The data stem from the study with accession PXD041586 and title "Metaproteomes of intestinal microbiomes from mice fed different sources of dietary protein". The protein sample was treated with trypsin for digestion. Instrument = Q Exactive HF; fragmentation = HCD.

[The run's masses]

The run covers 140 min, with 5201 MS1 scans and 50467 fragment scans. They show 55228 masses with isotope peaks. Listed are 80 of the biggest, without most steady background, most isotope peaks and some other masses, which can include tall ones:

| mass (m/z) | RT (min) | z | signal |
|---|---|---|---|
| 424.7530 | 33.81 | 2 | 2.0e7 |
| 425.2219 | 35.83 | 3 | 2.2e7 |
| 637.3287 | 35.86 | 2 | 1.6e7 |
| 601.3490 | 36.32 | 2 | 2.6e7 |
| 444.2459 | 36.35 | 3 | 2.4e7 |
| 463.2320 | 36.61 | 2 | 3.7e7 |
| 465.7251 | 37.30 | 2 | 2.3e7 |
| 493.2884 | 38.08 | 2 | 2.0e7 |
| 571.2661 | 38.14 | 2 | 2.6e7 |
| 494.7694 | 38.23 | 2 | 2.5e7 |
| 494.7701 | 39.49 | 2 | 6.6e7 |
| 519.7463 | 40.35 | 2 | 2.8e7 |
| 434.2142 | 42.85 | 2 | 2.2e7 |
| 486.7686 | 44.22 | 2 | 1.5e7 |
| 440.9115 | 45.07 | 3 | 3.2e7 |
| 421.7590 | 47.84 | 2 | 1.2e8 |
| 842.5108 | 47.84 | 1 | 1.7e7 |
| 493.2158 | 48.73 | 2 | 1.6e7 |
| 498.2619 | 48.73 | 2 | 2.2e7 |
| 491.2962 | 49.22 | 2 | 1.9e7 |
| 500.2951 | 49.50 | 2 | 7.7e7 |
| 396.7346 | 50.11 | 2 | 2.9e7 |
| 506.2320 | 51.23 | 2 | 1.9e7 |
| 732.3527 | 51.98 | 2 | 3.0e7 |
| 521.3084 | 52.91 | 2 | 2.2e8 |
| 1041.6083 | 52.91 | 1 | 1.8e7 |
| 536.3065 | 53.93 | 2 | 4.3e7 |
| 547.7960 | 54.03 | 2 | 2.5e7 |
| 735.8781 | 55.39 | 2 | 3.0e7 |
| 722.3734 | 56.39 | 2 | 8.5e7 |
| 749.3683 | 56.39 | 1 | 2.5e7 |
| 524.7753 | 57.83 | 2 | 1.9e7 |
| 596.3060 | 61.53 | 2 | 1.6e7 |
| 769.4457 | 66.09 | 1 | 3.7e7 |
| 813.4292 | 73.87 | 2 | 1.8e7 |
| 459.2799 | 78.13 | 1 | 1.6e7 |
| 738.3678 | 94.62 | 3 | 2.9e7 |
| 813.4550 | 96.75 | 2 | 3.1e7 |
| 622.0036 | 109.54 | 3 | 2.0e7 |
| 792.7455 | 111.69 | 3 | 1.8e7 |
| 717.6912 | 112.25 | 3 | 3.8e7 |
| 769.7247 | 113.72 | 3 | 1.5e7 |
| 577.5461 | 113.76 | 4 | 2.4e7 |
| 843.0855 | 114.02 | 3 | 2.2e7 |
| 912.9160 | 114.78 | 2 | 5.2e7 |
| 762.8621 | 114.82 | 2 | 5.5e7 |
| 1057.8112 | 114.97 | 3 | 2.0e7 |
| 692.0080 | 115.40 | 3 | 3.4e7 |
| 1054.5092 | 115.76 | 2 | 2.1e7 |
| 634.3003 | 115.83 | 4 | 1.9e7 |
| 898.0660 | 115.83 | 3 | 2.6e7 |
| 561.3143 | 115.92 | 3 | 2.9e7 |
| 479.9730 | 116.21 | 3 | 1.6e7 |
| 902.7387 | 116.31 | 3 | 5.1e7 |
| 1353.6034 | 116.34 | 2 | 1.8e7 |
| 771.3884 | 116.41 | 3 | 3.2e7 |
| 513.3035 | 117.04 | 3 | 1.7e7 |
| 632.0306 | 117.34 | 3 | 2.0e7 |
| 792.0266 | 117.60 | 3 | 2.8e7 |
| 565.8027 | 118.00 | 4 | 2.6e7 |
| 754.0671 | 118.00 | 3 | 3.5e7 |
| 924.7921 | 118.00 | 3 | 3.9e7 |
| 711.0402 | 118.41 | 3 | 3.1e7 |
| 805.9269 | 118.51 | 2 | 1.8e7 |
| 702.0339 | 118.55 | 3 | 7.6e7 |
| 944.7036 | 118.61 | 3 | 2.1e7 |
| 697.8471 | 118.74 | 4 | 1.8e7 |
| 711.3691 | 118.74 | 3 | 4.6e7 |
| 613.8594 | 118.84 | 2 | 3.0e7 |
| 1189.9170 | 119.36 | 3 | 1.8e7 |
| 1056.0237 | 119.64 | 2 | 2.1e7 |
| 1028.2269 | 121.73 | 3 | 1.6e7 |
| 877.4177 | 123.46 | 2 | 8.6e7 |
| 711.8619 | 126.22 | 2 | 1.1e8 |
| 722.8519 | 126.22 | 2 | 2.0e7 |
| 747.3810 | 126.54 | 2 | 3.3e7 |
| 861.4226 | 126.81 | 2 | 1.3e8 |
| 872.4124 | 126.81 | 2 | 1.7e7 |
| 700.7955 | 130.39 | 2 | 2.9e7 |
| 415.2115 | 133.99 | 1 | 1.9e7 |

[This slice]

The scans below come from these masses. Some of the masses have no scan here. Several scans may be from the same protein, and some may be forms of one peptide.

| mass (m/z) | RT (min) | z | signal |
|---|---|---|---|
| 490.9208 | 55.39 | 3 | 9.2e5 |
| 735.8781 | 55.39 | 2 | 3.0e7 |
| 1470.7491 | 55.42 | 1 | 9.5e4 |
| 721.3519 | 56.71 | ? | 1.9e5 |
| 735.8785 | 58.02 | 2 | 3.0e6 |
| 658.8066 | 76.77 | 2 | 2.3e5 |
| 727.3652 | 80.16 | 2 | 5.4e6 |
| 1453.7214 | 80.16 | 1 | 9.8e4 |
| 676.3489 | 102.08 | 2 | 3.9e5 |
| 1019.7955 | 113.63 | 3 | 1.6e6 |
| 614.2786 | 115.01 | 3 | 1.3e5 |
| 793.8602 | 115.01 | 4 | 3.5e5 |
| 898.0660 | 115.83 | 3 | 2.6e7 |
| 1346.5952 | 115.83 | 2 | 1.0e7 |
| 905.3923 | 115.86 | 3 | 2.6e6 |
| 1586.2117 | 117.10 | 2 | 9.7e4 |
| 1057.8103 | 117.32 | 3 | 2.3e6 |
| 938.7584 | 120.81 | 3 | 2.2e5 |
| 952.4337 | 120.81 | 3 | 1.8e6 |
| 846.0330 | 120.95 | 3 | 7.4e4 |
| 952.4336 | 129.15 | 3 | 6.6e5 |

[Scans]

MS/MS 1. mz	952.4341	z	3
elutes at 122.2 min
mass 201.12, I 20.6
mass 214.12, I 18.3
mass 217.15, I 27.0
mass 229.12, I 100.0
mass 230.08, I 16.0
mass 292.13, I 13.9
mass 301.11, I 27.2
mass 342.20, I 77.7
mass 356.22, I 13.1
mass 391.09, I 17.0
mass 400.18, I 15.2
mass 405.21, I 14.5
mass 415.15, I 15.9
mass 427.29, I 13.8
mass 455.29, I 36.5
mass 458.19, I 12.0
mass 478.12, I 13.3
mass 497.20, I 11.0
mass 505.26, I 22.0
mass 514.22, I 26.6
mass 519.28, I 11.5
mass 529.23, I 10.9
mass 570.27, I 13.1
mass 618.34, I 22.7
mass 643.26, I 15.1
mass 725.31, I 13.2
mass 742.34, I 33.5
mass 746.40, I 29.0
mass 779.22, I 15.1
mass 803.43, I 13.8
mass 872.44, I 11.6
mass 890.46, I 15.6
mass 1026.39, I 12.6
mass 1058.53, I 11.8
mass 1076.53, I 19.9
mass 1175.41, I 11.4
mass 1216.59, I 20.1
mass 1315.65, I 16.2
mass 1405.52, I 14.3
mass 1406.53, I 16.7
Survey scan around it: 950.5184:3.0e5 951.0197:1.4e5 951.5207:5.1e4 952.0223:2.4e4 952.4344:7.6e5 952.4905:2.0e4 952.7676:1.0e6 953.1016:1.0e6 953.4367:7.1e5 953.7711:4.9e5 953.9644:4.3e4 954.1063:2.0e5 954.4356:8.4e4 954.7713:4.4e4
Putative peptide: VEILYQGSWGTVC(+57.02)DDSWDLNDANVV, highly likely, 90%
Protein: Scavenger receptor cysteine-rich domain-containing protein DMBT1 (Dmbt1, Q60997, Mus musculus)
Marked peaks: 201.12: a2; 214.12: NV internal; 217.15: y2; 229.12: b2; 230.08: ND internal; 292.13: YQ internal; 301.11: NDA internal; 342.20: b3; 356.22: EIL internal; 391.09: C(+57.02)DD internal; 400.18: DANV internal; 405.21: LYQ internal; 415.15: NDAN internal; 427.29: a4; 455.29: b4; 458.19: DLND internal; 478.12: C(+57.02)DDS internal; 519.28: EILY internal; 618.34: b5; 746.40: b6; 803.43: b7; 872.44: b8-H2O; 890.46: b8; 1058.53: b9-H2O; 1076.53: b9; 1216.59: b11-H2O; 1315.65: b12-H2O

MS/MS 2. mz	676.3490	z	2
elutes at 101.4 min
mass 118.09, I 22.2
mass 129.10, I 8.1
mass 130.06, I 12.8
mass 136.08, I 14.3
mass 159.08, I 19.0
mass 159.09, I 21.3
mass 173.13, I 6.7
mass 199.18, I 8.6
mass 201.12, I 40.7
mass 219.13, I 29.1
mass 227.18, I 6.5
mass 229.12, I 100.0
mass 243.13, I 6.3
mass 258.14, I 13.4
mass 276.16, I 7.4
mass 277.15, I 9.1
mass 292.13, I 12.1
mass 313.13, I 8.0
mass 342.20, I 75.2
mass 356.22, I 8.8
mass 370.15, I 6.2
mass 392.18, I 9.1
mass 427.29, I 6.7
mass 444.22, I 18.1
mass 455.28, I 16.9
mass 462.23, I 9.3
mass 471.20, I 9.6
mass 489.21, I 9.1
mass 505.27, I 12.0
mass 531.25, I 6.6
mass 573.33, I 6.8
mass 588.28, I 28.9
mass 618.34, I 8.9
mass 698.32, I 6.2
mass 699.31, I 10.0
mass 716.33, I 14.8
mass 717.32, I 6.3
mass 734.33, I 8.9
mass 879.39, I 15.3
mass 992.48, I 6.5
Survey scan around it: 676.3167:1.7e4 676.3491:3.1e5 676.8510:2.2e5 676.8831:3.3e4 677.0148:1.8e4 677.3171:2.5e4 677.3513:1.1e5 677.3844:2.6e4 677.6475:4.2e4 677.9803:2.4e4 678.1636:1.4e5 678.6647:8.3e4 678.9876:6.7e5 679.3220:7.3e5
Against scan 1, this peptide measures about 1503.60 Da lighter. Recurring here: scan 1's b2, b3, b4 and b5.
Putative peptide: VEILYQGSWGTV, almost certain, 99%
Protein: Scavenger receptor cysteine-rich domain-containing protein DMBT1 (Dmbt1, Q60997, Mus musculus)
Marked peaks: 118.09: y1; 136.08: immonium Y; 159.08: GT internal; 159.09: immonium W; 199.18: IL-CO internal; 201.12: a2; 219.13: y2; 227.18: IL internal; 229.12: b2; 243.13: EI internal; 258.14: y3-H2O; 276.16: y3; 277.15: LY internal; 292.13: YQ internal; 342.20: b3; 356.22: EIL internal; 427.29: a4; 444.22: y4-H2O; 455.28: b4; 462.23: y4; 531.25: y5-H2O; 588.28: y6-H2O; 618.34: b5; 716.33: y7-H2O; 717.32: y7-NH3; 734.33: y7; 879.39: y8-H2O; 992.48: y9-H2O

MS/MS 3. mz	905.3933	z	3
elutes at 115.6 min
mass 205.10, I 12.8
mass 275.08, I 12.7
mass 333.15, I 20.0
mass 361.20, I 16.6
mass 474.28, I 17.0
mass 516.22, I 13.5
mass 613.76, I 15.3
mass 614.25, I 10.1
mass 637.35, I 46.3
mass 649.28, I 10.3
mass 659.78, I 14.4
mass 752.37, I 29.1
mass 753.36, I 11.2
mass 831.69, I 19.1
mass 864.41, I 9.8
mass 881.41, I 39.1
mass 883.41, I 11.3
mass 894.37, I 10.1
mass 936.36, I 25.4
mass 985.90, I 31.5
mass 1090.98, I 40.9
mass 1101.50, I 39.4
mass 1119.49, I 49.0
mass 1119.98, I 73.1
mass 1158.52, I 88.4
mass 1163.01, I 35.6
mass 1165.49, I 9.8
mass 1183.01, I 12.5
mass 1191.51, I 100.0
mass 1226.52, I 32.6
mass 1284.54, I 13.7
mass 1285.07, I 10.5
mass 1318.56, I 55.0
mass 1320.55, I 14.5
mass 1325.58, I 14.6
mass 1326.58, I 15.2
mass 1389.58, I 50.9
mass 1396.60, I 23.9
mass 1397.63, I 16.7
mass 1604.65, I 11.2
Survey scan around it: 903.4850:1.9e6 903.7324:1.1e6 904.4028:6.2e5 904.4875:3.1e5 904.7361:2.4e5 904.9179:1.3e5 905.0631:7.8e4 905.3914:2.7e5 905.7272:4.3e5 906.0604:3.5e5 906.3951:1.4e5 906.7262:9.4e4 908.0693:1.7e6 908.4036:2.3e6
Putative peptide: FGQGSGPIVMDDVAC(+57.02)GGYEDYLWR with a sodium ion in place of a proton (+21.982 Da); the site is not settled, highly likely, 90%
Protein: Scavenger receptor cysteine-rich domain-containing protein DMBT1 (Dmbt1, Q60997, Mus musculus)
Marked peaks: 205.10: b2; 275.08: C(+57.02)GG internal; 333.15: b3; 361.20: y2; 474.28: y3; 516.22: b6-H2O; 614.25: b7-NH3; 637.35: y4; 659.78: y10^2; 752.37: y5; 881.41: y6; 936.36: y15^2; 985.90: y16^2; 1090.98: y18^2; 1101.50: y8; 1119.49: y19^2; 1158.52: y9; 1163.01: y20^2; 1183.01: y21-NH3^2; 1191.51: y21^2; 1226.52: b12; 1318.56: y10; 1325.58: b13; 1326.58: b13 13C; 1389.58: y11; 1396.60: b14

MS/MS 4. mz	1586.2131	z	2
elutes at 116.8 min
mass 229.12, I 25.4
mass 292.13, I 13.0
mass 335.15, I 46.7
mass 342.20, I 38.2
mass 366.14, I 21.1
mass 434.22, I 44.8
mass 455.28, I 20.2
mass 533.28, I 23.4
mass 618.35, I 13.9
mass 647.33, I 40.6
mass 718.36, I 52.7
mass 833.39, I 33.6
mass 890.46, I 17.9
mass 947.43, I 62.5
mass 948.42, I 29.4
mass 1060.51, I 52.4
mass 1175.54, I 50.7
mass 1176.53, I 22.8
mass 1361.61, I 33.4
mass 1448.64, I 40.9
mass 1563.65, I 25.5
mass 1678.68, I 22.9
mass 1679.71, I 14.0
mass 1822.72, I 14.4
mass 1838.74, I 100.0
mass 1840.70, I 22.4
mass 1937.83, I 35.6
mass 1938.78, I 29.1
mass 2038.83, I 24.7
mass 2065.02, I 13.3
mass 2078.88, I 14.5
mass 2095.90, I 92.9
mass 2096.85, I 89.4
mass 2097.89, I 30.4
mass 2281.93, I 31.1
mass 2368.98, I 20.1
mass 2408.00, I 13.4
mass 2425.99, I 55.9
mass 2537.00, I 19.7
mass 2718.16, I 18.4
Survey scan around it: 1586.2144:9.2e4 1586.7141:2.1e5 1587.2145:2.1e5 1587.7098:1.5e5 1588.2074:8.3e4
Relative to scan 1, the neutral mass is about 316.13 Da heavier. The peaks in common include scan 1's b2, b3, b4, b5 and b8. Moved by the same mass: that scan's y2 to 533.28 (y4 here).
Putative peptide: VEILYQGSWGTVC(+57.02)DDSWDLNDANVVC(+57.02)R, almost certain, 99%
Protein: Scavenger receptor cysteine-rich domain-containing protein DMBT1 (Dmbt1, Q60997, Mus musculus)
Marked peaks: 229.12: b2; 292.13: YQ internal; 335.15: y2; 342.20: b3; 434.22: y3; 455.28: b4; 533.28: y4; 618.35: b5; 647.33: y5; 718.36: y6; 833.39: y7; 890.46: b8; 947.43: y8; 1060.51: y9; 1175.54: y10; 1361.61: y11; 1448.64: y12; 1678.68: y14; 1838.74: y15; 2038.83: y17; 2095.90: y18; 2281.93: y19; 2368.98: y20; 2408.00: y21-H2O; 2425.99: y21; 2537.00: y22-NH3

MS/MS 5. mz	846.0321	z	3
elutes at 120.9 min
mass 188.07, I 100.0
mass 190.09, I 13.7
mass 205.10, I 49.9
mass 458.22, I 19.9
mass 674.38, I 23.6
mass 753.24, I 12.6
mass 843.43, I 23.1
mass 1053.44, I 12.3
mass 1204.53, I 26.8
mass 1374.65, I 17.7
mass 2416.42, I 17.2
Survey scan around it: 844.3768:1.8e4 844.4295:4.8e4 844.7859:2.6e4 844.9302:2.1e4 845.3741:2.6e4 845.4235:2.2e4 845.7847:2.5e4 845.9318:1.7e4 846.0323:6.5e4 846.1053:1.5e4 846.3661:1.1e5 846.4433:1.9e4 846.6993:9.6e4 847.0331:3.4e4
Putative peptide: FGQGSGPIVMDDVAC(+57.02)GGYEDYLW, about even, 60%
Protein: Scavenger receptor cysteine-rich domain-containing protein DMBT1 (Dmbt1, Q60997, Mus musculus), if the peptide is right
Marked peaks: 205.10: b2; 843.43: b9; 1204.53: b12; 1374.65: b14

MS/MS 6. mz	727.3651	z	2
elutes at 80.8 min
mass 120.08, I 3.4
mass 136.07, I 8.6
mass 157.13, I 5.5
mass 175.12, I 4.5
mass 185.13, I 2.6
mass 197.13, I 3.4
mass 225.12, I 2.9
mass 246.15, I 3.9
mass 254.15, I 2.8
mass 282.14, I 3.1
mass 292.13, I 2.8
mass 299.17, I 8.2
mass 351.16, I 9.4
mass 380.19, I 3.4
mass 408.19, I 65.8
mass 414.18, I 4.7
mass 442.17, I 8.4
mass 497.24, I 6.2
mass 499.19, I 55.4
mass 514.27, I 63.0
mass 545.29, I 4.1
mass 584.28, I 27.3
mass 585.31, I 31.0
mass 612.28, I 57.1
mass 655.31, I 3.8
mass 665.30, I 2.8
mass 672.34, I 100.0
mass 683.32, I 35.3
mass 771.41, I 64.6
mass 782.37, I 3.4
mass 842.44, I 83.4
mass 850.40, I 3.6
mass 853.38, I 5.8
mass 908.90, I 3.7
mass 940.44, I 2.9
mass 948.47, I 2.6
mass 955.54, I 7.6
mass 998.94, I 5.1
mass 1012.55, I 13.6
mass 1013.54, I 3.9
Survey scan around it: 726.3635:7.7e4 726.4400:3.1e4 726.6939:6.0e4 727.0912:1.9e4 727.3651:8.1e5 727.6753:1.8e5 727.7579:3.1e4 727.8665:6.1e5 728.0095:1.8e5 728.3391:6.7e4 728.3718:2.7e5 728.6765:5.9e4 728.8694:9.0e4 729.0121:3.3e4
Putative peptide: (-17.03)-QLGC(+57.02)GLAVSAPGNAR, almost certain, 99%
Protein: Scavenger receptor cysteine-rich domain-containing protein DMBT1 (Dmbt1, Q60997, Mus musculus)
Marked peaks: 157.13: LA-CO internal; 175.12: y1; 185.13: LA internal; 197.13: a2; 225.12: b2; 246.15: y2; 254.15: a3; 282.14: b3; 414.18: a4; 442.17: b4; 497.24: y5-NH3; 499.19: b5; 514.27: y5; 584.28: a6; 585.31: y6; 612.28: b6; 655.31: y7-NH3; 672.34: y7; 683.32: b7; 771.41: y8; 842.44: y9; 955.54: y10; 1012.55: y11

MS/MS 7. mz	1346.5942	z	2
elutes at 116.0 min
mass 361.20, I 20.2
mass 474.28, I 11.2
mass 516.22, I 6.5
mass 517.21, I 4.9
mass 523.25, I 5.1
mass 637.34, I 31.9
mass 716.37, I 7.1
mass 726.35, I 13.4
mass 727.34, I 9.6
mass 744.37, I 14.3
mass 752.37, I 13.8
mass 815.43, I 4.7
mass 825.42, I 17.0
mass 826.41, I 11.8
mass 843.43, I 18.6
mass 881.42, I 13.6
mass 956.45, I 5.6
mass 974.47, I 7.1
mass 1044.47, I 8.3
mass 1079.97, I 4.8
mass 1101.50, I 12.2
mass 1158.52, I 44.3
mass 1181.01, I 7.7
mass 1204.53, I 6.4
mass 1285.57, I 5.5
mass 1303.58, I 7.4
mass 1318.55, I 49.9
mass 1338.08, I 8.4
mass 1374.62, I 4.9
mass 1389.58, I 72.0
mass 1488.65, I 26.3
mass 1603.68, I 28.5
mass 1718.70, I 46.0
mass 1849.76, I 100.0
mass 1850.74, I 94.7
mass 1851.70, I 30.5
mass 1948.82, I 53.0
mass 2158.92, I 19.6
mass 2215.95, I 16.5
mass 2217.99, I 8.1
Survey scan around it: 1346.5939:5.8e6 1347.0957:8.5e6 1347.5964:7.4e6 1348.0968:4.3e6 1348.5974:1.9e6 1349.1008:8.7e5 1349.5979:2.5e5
Against scan 3, this peptide measures about 21.98 Da lighter. Recurring here: scan 3's y3, y4, y5, y6, y8, y9, y10 and y11. Moved by the same mass, divided by the ion's charge: that scan's b12 to 1204.53, b13 to 1303.58, b14 to 1374.62, y18^2 to 1079.97.
Putative peptide: FGQGSGPIVMDDVAC(+57.02)GGYEDYLWR, almost certain, 99%
Protein: Scavenger receptor cysteine-rich domain-containing protein DMBT1 (Dmbt1, Q60997, Mus musculus)
Marked peaks: 361.20: y2; 474.28: y3; 516.22: b6-H2O; 637.34: y4; 716.37: a8; 726.35: b8-H2O; 727.34: b8-NH3; 744.37: b8; 752.37: y5; 815.43: a9; 825.42: b9-H2O; 826.41: b9-NH3; 843.43: b9; 881.42: y6; 956.45: b10-H2O; 974.47: b10; 1044.47: y7; 1079.97: y18^2; 1101.50: y8; 1158.52: y9; 1204.53: b12; 1303.58: b13; 1318.55: y10; 1338.08: p-NH3^2; 1374.62: b14; 1389.58: y11; 1488.65: y12; 1603.68: y13; 1718.70: y14; 1849.76: y15; 1948.82: y16; 2215.95: y19

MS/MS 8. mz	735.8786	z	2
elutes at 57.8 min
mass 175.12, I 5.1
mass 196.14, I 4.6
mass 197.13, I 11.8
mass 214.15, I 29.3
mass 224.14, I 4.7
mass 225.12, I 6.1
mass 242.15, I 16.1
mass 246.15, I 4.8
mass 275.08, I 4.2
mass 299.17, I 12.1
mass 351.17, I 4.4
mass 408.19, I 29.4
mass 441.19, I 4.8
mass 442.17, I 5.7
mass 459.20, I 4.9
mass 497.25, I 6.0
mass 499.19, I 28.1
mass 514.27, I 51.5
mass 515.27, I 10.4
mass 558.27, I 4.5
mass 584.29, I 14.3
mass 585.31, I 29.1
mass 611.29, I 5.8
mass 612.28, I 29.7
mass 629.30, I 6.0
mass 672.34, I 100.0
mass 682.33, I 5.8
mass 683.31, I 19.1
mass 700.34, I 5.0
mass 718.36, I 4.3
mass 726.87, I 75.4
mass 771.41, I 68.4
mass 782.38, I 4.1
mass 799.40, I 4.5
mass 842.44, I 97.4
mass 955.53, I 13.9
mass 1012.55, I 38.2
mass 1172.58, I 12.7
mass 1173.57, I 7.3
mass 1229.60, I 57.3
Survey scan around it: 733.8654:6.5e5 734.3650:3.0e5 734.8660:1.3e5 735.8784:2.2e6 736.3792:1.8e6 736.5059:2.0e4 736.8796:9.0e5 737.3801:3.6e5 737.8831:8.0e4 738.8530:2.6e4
Relative to scan 6, the neutral mass is about 17.03 Da heavier. Shared peaks include that scan's y2, y5, y6, y7, y8, y9, y10 and y11. Shifted by that mass: scan 6's b2 to 242.15, b3 to 299.17, b4 to 459.20, b6 to 629.30, b7 to 700.34.
Putative peptide: QLGC(+57.02)GLAVSAPGNAR, almost certain, 99%
Protein: Scavenger receptor cysteine-rich domain-containing protein DMBT1 (Dmbt1, Q60997, Mus musculus)
Marked peaks: 175.12: y1; 214.15: a2; 224.14: b2-H2O; 225.12: b2-NH3; 242.15: b2; 246.15: y2; 275.08: GC(+57.02)G internal; 299.17: b3; 441.19: b4-H2O; 442.17: b4-NH3; 459.20: b4; 497.25: y5-NH3; 499.19: b5-NH3; 514.27: y5; 585.31: y6; 611.29: b6-H2O; 612.28: b6-NH3; 629.30: b6; 672.34: y7; 682.33: b7-H2O; 683.31: b7-NH3; 700.34: b7; 726.87: p-H2O^2; 771.41: y8; 782.38: b8-NH3; 842.44: y9; 955.53: y10; 1012.55: y11; 1172.58: y12; 1229.60: y13

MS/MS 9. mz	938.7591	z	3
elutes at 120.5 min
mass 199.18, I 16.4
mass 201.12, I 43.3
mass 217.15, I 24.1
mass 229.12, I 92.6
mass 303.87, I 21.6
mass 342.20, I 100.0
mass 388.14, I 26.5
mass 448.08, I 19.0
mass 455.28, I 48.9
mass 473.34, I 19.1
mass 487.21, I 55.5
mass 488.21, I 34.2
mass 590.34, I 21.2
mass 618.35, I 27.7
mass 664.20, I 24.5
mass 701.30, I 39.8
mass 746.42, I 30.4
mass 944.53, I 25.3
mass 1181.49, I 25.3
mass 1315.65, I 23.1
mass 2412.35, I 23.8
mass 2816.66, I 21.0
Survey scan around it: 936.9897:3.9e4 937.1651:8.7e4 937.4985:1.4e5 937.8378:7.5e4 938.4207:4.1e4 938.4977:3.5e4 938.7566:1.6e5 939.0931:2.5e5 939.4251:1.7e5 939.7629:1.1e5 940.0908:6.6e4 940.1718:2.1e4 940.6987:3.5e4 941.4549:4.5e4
Relative to scan 2, the neutral mass is about 1462.57 Da heavier. The peaks in common include scan 2's b2, b3, b4 and b5.
Putative peptide: VEILYQGSWGTVC(+57.02)DDSWDVSDANVV, highly likely, 90%
Protein: Scavenger receptor cysteine-rich domain-containing protein DMBT1 (Dmbt1, Q60997, Mus musculus)
Marked peaks: 201.12: a2; 217.15: y2; 229.12: b2; 342.20: b3; 388.14: SDAN internal; 455.28: b4; 618.35: b5

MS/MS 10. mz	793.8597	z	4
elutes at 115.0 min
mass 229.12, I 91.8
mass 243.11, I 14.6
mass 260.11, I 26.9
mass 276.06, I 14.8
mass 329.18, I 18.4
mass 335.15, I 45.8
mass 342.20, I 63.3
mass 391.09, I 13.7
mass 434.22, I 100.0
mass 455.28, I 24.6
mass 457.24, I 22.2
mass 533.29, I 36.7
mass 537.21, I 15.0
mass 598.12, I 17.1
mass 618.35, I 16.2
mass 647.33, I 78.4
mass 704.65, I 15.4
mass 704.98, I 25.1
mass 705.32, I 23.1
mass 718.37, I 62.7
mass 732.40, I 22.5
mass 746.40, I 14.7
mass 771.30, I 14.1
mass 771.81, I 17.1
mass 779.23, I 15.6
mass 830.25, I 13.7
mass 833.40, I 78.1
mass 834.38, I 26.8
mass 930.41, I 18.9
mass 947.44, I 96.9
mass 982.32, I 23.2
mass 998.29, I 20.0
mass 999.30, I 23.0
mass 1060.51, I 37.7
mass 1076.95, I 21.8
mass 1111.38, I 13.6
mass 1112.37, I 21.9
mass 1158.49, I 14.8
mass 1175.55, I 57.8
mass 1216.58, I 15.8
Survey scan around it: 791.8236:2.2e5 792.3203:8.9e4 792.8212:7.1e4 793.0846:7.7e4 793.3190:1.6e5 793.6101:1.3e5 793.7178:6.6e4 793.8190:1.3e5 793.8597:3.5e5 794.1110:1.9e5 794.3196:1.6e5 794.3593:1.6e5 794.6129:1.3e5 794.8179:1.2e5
Putative peptide: VEILYQGSWGTVC(+57.02)DDSWDLNDANVVC(+57.02)R via the M+1 peak, almost certain, 99%
Protein: Scavenger receptor cysteine-rich domain-containing protein DMBT1 (Dmbt1, Q60997, Mus musculus)
Marked peaks: 229.12: b2; 260.11: VC(+57.02) internal; 276.06: C(+57.02)D internal; 335.15: y2; 342.20: b3; 391.09: C(+57.02)DD internal; 434.22: y3; 455.28: b4; 533.29: y4; 618.35: b5; 647.33: y5; 718.37: y6; 746.40: b6; 833.40: y7; 930.41: y8-NH3; 947.44: y8; 1060.51: y9; 1175.55: y10; 1216.58: b11-H2O

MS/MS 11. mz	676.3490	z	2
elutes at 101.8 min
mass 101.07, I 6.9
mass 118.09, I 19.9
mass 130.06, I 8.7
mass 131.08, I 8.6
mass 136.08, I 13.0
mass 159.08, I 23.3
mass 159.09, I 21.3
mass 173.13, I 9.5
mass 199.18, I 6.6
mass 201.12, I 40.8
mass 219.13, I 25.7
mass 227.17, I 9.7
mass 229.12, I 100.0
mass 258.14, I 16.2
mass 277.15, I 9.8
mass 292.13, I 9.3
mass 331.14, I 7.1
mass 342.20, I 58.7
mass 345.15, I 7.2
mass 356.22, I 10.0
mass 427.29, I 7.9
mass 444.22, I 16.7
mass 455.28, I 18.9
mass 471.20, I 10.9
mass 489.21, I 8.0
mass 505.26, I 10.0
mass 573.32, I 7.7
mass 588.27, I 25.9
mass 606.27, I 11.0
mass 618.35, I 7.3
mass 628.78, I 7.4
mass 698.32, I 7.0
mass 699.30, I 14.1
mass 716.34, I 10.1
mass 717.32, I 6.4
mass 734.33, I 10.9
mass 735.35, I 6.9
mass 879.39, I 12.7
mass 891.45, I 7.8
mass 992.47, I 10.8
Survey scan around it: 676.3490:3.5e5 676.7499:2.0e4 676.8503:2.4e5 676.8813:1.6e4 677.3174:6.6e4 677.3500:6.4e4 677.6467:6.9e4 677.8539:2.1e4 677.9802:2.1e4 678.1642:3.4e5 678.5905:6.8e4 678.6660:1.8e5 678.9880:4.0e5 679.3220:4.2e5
Same precursor as scan 2 and at about the same time. The peaks in common include that scan's b2, b3, b4, b5, y1, y2 and y7.
Putative peptide: VEILYQGSWGTV, almost certain, 99%
Protein: Scavenger receptor cysteine-rich domain-containing protein DMBT1 (Dmbt1, Q60997, Mus musculus)
Marked peaks: 101.07: immonium Q; 118.09: y1; 131.08: GT-CO internal; 136.08: immonium Y; 159.08: GT internal; 159.09: immonium W; 199.18: IL-CO internal; 201.12: a2; 219.13: y2; 227.17: IL internal; 229.12: b2; 258.14: y3-H2O; 277.15: LY internal; 292.13: YQ internal; 331.14: GSW internal; 342.20: b3; 345.15: WGT internal; 356.22: EIL internal; 427.29: a4; 444.22: y4-H2O; 455.28: b4; 588.27: y6-H2O; 618.35: b5; 716.34: y7-H2O; 717.32: y7-NH3; 734.33: y7; 879.39: y8-H2O; 992.47: y9-H2O

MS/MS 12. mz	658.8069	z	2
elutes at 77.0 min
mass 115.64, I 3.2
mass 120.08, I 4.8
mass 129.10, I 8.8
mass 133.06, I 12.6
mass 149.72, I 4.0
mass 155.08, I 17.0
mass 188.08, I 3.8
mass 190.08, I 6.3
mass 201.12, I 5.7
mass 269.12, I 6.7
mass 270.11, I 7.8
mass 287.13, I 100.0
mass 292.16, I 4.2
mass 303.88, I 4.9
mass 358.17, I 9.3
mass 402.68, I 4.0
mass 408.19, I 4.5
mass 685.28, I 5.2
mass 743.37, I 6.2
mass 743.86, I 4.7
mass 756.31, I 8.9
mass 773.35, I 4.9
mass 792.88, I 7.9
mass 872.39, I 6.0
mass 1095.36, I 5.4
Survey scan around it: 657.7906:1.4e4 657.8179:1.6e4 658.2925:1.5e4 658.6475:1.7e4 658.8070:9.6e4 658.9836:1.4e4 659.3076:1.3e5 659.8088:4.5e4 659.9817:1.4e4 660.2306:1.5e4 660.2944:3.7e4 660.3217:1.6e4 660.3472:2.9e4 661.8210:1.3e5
Putative peptide: QLGC(+57.02)GWAVSAPGN, almost certain, 99%
Protein: Scavenger receptor cysteine-rich domain-containing protein DMBT1 (Dmbt1, Q60997, Mus musculus)
Marked peaks: 133.06: y1; 155.08: PG internal; 190.08: y2; 269.12: y3-H2O; 270.11: y3-NH3; 287.13: y3; 358.17: y4; 685.28: b6-NH3; 756.31: b7-NH3; 872.39: b8

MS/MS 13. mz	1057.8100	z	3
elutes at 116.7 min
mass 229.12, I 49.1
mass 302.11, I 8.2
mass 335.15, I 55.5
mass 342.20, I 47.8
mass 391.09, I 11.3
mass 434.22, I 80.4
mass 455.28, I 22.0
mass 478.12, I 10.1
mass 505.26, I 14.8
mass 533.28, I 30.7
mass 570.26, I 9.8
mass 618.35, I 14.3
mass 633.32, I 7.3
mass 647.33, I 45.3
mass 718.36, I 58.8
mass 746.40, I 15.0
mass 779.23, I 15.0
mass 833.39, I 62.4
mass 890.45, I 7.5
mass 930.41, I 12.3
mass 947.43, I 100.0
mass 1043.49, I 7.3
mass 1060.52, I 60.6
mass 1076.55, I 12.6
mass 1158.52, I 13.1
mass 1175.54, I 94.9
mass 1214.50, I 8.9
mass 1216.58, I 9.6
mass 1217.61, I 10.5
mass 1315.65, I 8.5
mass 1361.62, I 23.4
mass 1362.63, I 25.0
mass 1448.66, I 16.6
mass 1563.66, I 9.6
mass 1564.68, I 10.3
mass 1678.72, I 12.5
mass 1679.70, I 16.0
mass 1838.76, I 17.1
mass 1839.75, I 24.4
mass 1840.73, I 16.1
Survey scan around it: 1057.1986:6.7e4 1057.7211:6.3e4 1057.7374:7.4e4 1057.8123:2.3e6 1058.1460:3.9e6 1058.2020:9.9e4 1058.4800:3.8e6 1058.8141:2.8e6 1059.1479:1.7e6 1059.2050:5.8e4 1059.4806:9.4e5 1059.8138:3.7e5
Same neutral mass as scan 4, at another charge and at about the same time. The peaks in common include scan 4's y6, y7, y8, y9, y10, y11, y12 and y14.
Putative peptide: VEILYQGSWGTVC(+57.02)DDSWDLNDANVVC(+57.02)R, almost certain, 99%
Protein: Scavenger receptor cysteine-rich domain-containing protein DMBT1 (Dmbt1, Q60997, Mus musculus)
Marked peaks: 229.12: b2; 302.11: WD internal; 335.15: y2; 342.20: b3; 391.09: C(+57.02)DD internal; 434.22: y3; 455.28: b4; 478.12: C(+57.02)DDS internal; 533.28: y4; 618.35: b5; 647.33: y5; 718.36: y6; 746.40: b6; 833.39: y7; 890.45: b8; 930.41: y8-NH3; 947.43: y8; 1043.49: y9-NH3; 1060.52: y9; 1076.55: b9; 1158.52: y10-NH3; 1175.54: y10; 1361.62: y11; 1362.63: y11 13C; 1448.66: y12; 1678.72: y14

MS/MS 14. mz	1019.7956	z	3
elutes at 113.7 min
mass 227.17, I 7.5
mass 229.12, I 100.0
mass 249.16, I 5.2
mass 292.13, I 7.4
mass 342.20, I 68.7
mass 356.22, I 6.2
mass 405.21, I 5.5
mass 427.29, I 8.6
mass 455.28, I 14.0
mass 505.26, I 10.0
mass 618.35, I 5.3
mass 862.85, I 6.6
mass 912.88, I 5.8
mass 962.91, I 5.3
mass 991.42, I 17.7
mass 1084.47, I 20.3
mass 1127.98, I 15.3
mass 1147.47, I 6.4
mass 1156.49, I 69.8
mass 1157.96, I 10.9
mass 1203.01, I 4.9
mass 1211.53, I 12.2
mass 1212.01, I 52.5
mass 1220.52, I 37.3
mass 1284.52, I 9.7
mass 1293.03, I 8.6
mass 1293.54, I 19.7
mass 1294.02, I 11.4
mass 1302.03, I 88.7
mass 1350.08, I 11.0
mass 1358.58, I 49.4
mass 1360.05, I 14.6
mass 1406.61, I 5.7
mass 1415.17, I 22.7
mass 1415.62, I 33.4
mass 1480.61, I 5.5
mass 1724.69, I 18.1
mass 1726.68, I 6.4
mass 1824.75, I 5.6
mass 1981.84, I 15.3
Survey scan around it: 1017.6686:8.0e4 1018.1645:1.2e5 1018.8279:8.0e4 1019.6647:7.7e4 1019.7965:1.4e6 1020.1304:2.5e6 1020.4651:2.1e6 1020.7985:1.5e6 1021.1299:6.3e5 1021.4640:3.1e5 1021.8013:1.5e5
Relative to scan 13, this peptide measures about 114.04 Da lighter. The peaks in common include scan 13's b2, b3, b4 and b5.
Putative peptide: VEILYQGSWGTVCDDSWDLNDANVVCR, highly likely, 90%
Protein: Scavenger receptor cysteine-rich domain-containing protein DMBT1 (Dmbt1, Q60997, Mus musculus)
Marked peaks: 227.17: IL internal; 229.12: b2; 292.13: YQ internal; 342.20: b3; 356.22: EIL internal; 405.21: LYQ internal; 427.29: a4; 455.28: b4; 618.35: b5; 862.85: y15^2; 962.91: y17^2; 991.42: y18^2; 1084.47: y19^2; 1127.98: y20^2; 1147.47: y21-H2O^2; 1156.49: y21^2; 1211.53: y22-H2O^2; 1212.01: y22-NH3^2; 1220.52: y22^2; 1293.03: y23-H2O^2; 1293.54: y23-NH3^2; 1302.03: y23^2; 1350.08: y24-NH3^2; 1358.58: y24^2; 1406.61: y25-NH3^2; 1724.69: y15; 1981.84: y18

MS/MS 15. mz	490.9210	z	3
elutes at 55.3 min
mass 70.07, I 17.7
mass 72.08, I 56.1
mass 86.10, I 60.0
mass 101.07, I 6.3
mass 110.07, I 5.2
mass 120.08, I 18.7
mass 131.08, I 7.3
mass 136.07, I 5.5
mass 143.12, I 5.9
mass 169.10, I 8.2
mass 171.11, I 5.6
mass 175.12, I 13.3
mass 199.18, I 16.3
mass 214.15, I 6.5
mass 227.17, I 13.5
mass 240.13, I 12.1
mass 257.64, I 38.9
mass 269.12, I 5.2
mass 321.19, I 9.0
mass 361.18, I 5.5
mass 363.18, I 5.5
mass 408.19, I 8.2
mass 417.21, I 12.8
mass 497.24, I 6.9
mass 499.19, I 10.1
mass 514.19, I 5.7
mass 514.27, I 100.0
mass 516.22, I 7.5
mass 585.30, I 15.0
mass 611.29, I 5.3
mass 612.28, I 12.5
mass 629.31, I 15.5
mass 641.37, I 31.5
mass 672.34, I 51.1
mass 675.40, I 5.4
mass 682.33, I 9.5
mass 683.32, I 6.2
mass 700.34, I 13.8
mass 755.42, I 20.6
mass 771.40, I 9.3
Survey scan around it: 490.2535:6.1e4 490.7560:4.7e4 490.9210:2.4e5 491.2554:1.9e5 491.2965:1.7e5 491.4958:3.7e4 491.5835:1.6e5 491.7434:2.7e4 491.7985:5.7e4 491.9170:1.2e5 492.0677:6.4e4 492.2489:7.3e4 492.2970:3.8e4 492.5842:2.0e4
The same neutral mass as scan 8, at another charge, but 3 min earlier. The peaks in common include scan 8's b6, b7, y1, y5, y6, y7 and y8.
Putative peptide: QLGC(+57.02)GLAVSAPGNAR, almost certain, 99%
Protein: Scavenger receptor cysteine-rich domain-containing protein DMBT1 (Dmbt1, Q60997, Mus musculus)
Marked peaks: 70.07: immonium P; 72.08: immonium V; 86.10: immonium L/I; 101.07: a1; 143.12: LG-CO internal; 169.10: AP internal; 171.11: LG internal; 175.12: y1; 214.15: a2; 257.64: y5^2; 269.12: PGN internal; 417.21: y4; 497.24: y5-NH3; 499.19: b5-NH3; 514.27: y5; 516.22: b5; 585.30: y6; 611.29: b6-H2O; 612.28: b6-NH3; 629.31: b6; 672.34: y7; 682.33: b7-H2O; 683.32: b7-NH3; 700.34: b7; 771.40: y8

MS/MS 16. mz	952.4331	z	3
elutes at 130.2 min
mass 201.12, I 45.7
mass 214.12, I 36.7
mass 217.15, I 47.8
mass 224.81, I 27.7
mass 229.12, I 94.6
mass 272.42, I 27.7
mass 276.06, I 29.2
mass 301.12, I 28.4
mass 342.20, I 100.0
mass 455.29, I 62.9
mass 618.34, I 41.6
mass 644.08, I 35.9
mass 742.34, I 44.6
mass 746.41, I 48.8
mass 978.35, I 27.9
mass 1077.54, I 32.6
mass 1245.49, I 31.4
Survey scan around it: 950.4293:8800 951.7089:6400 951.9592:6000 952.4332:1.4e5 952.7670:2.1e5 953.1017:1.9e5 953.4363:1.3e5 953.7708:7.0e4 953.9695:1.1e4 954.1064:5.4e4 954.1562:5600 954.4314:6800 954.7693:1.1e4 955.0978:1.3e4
Same precursor as scan 1, but 8 min later. The peaks in common include scan 1's b2, b3, b4, b5, b6 and y2.
Putative peptide: VEILYQGSWGTVC(+57.02)DDSWDLNDANVV, highly likely, 90%
Protein: Scavenger receptor cysteine-rich domain-containing protein DMBT1 (Dmbt1, Q60997, Mus musculus)
Marked peaks: 201.12: a2; 214.12: NV internal; 217.15: y2; 229.12: b2; 276.06: C(+57.02)D internal; 301.12: NDA internal; 342.20: b3; 455.29: b4; 618.34: b5; 746.41: b6

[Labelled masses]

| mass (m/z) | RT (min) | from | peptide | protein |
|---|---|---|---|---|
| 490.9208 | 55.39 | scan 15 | QLGC(+57.02)GLAVSAPGNAR | Dmbt1 |
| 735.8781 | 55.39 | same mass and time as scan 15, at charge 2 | QLGC(+57.02)GLAVSAPGNAR | Dmbt1 |
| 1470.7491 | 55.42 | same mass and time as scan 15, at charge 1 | QLGC(+57.02)GLAVSAPGNAR | Dmbt1 |
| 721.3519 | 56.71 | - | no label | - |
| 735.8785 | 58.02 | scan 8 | QLGC(+57.02)GLAVSAPGNAR | Dmbt1 |
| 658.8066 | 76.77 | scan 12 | QLGC(+57.02)GWAVSAPGN | Dmbt1 |
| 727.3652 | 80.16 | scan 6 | (-17.03)-QLGC(+57.02)GLAVSAPGNAR | Dmbt1 |
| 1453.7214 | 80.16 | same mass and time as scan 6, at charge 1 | (-17.03)-QLGC(+57.02)GLAVSAPGNAR | Dmbt1 |
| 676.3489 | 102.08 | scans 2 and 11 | VEILYQGSWGTV | Dmbt1 |
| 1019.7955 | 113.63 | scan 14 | VEILYQGSWGTVCDDSWDLNDANVVCR | Dmbt1 |
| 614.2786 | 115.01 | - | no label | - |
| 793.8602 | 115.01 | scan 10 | VEILYQGSWGTVC(+57.02)DDSWDLNDANVVC(+57.02)R via the M+1 peak | Dmbt1 |
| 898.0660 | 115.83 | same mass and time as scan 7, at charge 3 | FGQGSGPIVMDDVAC(+57.02)GGYEDYLWR | Dmbt1 |
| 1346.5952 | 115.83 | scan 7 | FGQGSGPIVMDDVAC(+57.02)GGYEDYLWR | Dmbt1 |
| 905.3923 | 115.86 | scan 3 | FGQGSGPIVMDDVAC(+57.02)GGYEDYLWR, carrying a sodium ion in place of a proton (+21.982 Da) at an undetermined site | Dmbt1 |
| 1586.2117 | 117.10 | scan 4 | VEILYQGSWGTVC(+57.02)DDSWDLNDANVVC(+57.02)R | Dmbt1 |
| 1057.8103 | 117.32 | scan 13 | VEILYQGSWGTVC(+57.02)DDSWDLNDANVVC(+57.02)R | Dmbt1 |
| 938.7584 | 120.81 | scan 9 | VEILYQGSWGTVC(+57.02)DDSWDVSDANVV | Dmbt1 |
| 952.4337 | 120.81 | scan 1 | VEILYQGSWGTVC(+57.02)DDSWDLNDANVV | Dmbt1 |
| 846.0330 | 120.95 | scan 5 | FGQGSGPIVMDDVAC(+57.02)GGYEDYLW (uncertain) | Dmbt1, if the peptide is right |
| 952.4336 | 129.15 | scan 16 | VEILYQGSWGTVC(+57.02)DDSWDLNDANVV | Dmbt1 |

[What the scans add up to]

- Scans 1, 2, 3, 4, 6, 7, 8, 9, 10, 11, 12, 13, 14, 15 and 16: 7 peptides of Scavenger receptor cysteine-rich domain-containing protein DMBT1 (Dmbt1, Q60997, Mus musculus). These scans cover residues 50-115, 199-223 and 226-238 of its 2085 residues. Scan 5 may belong here too.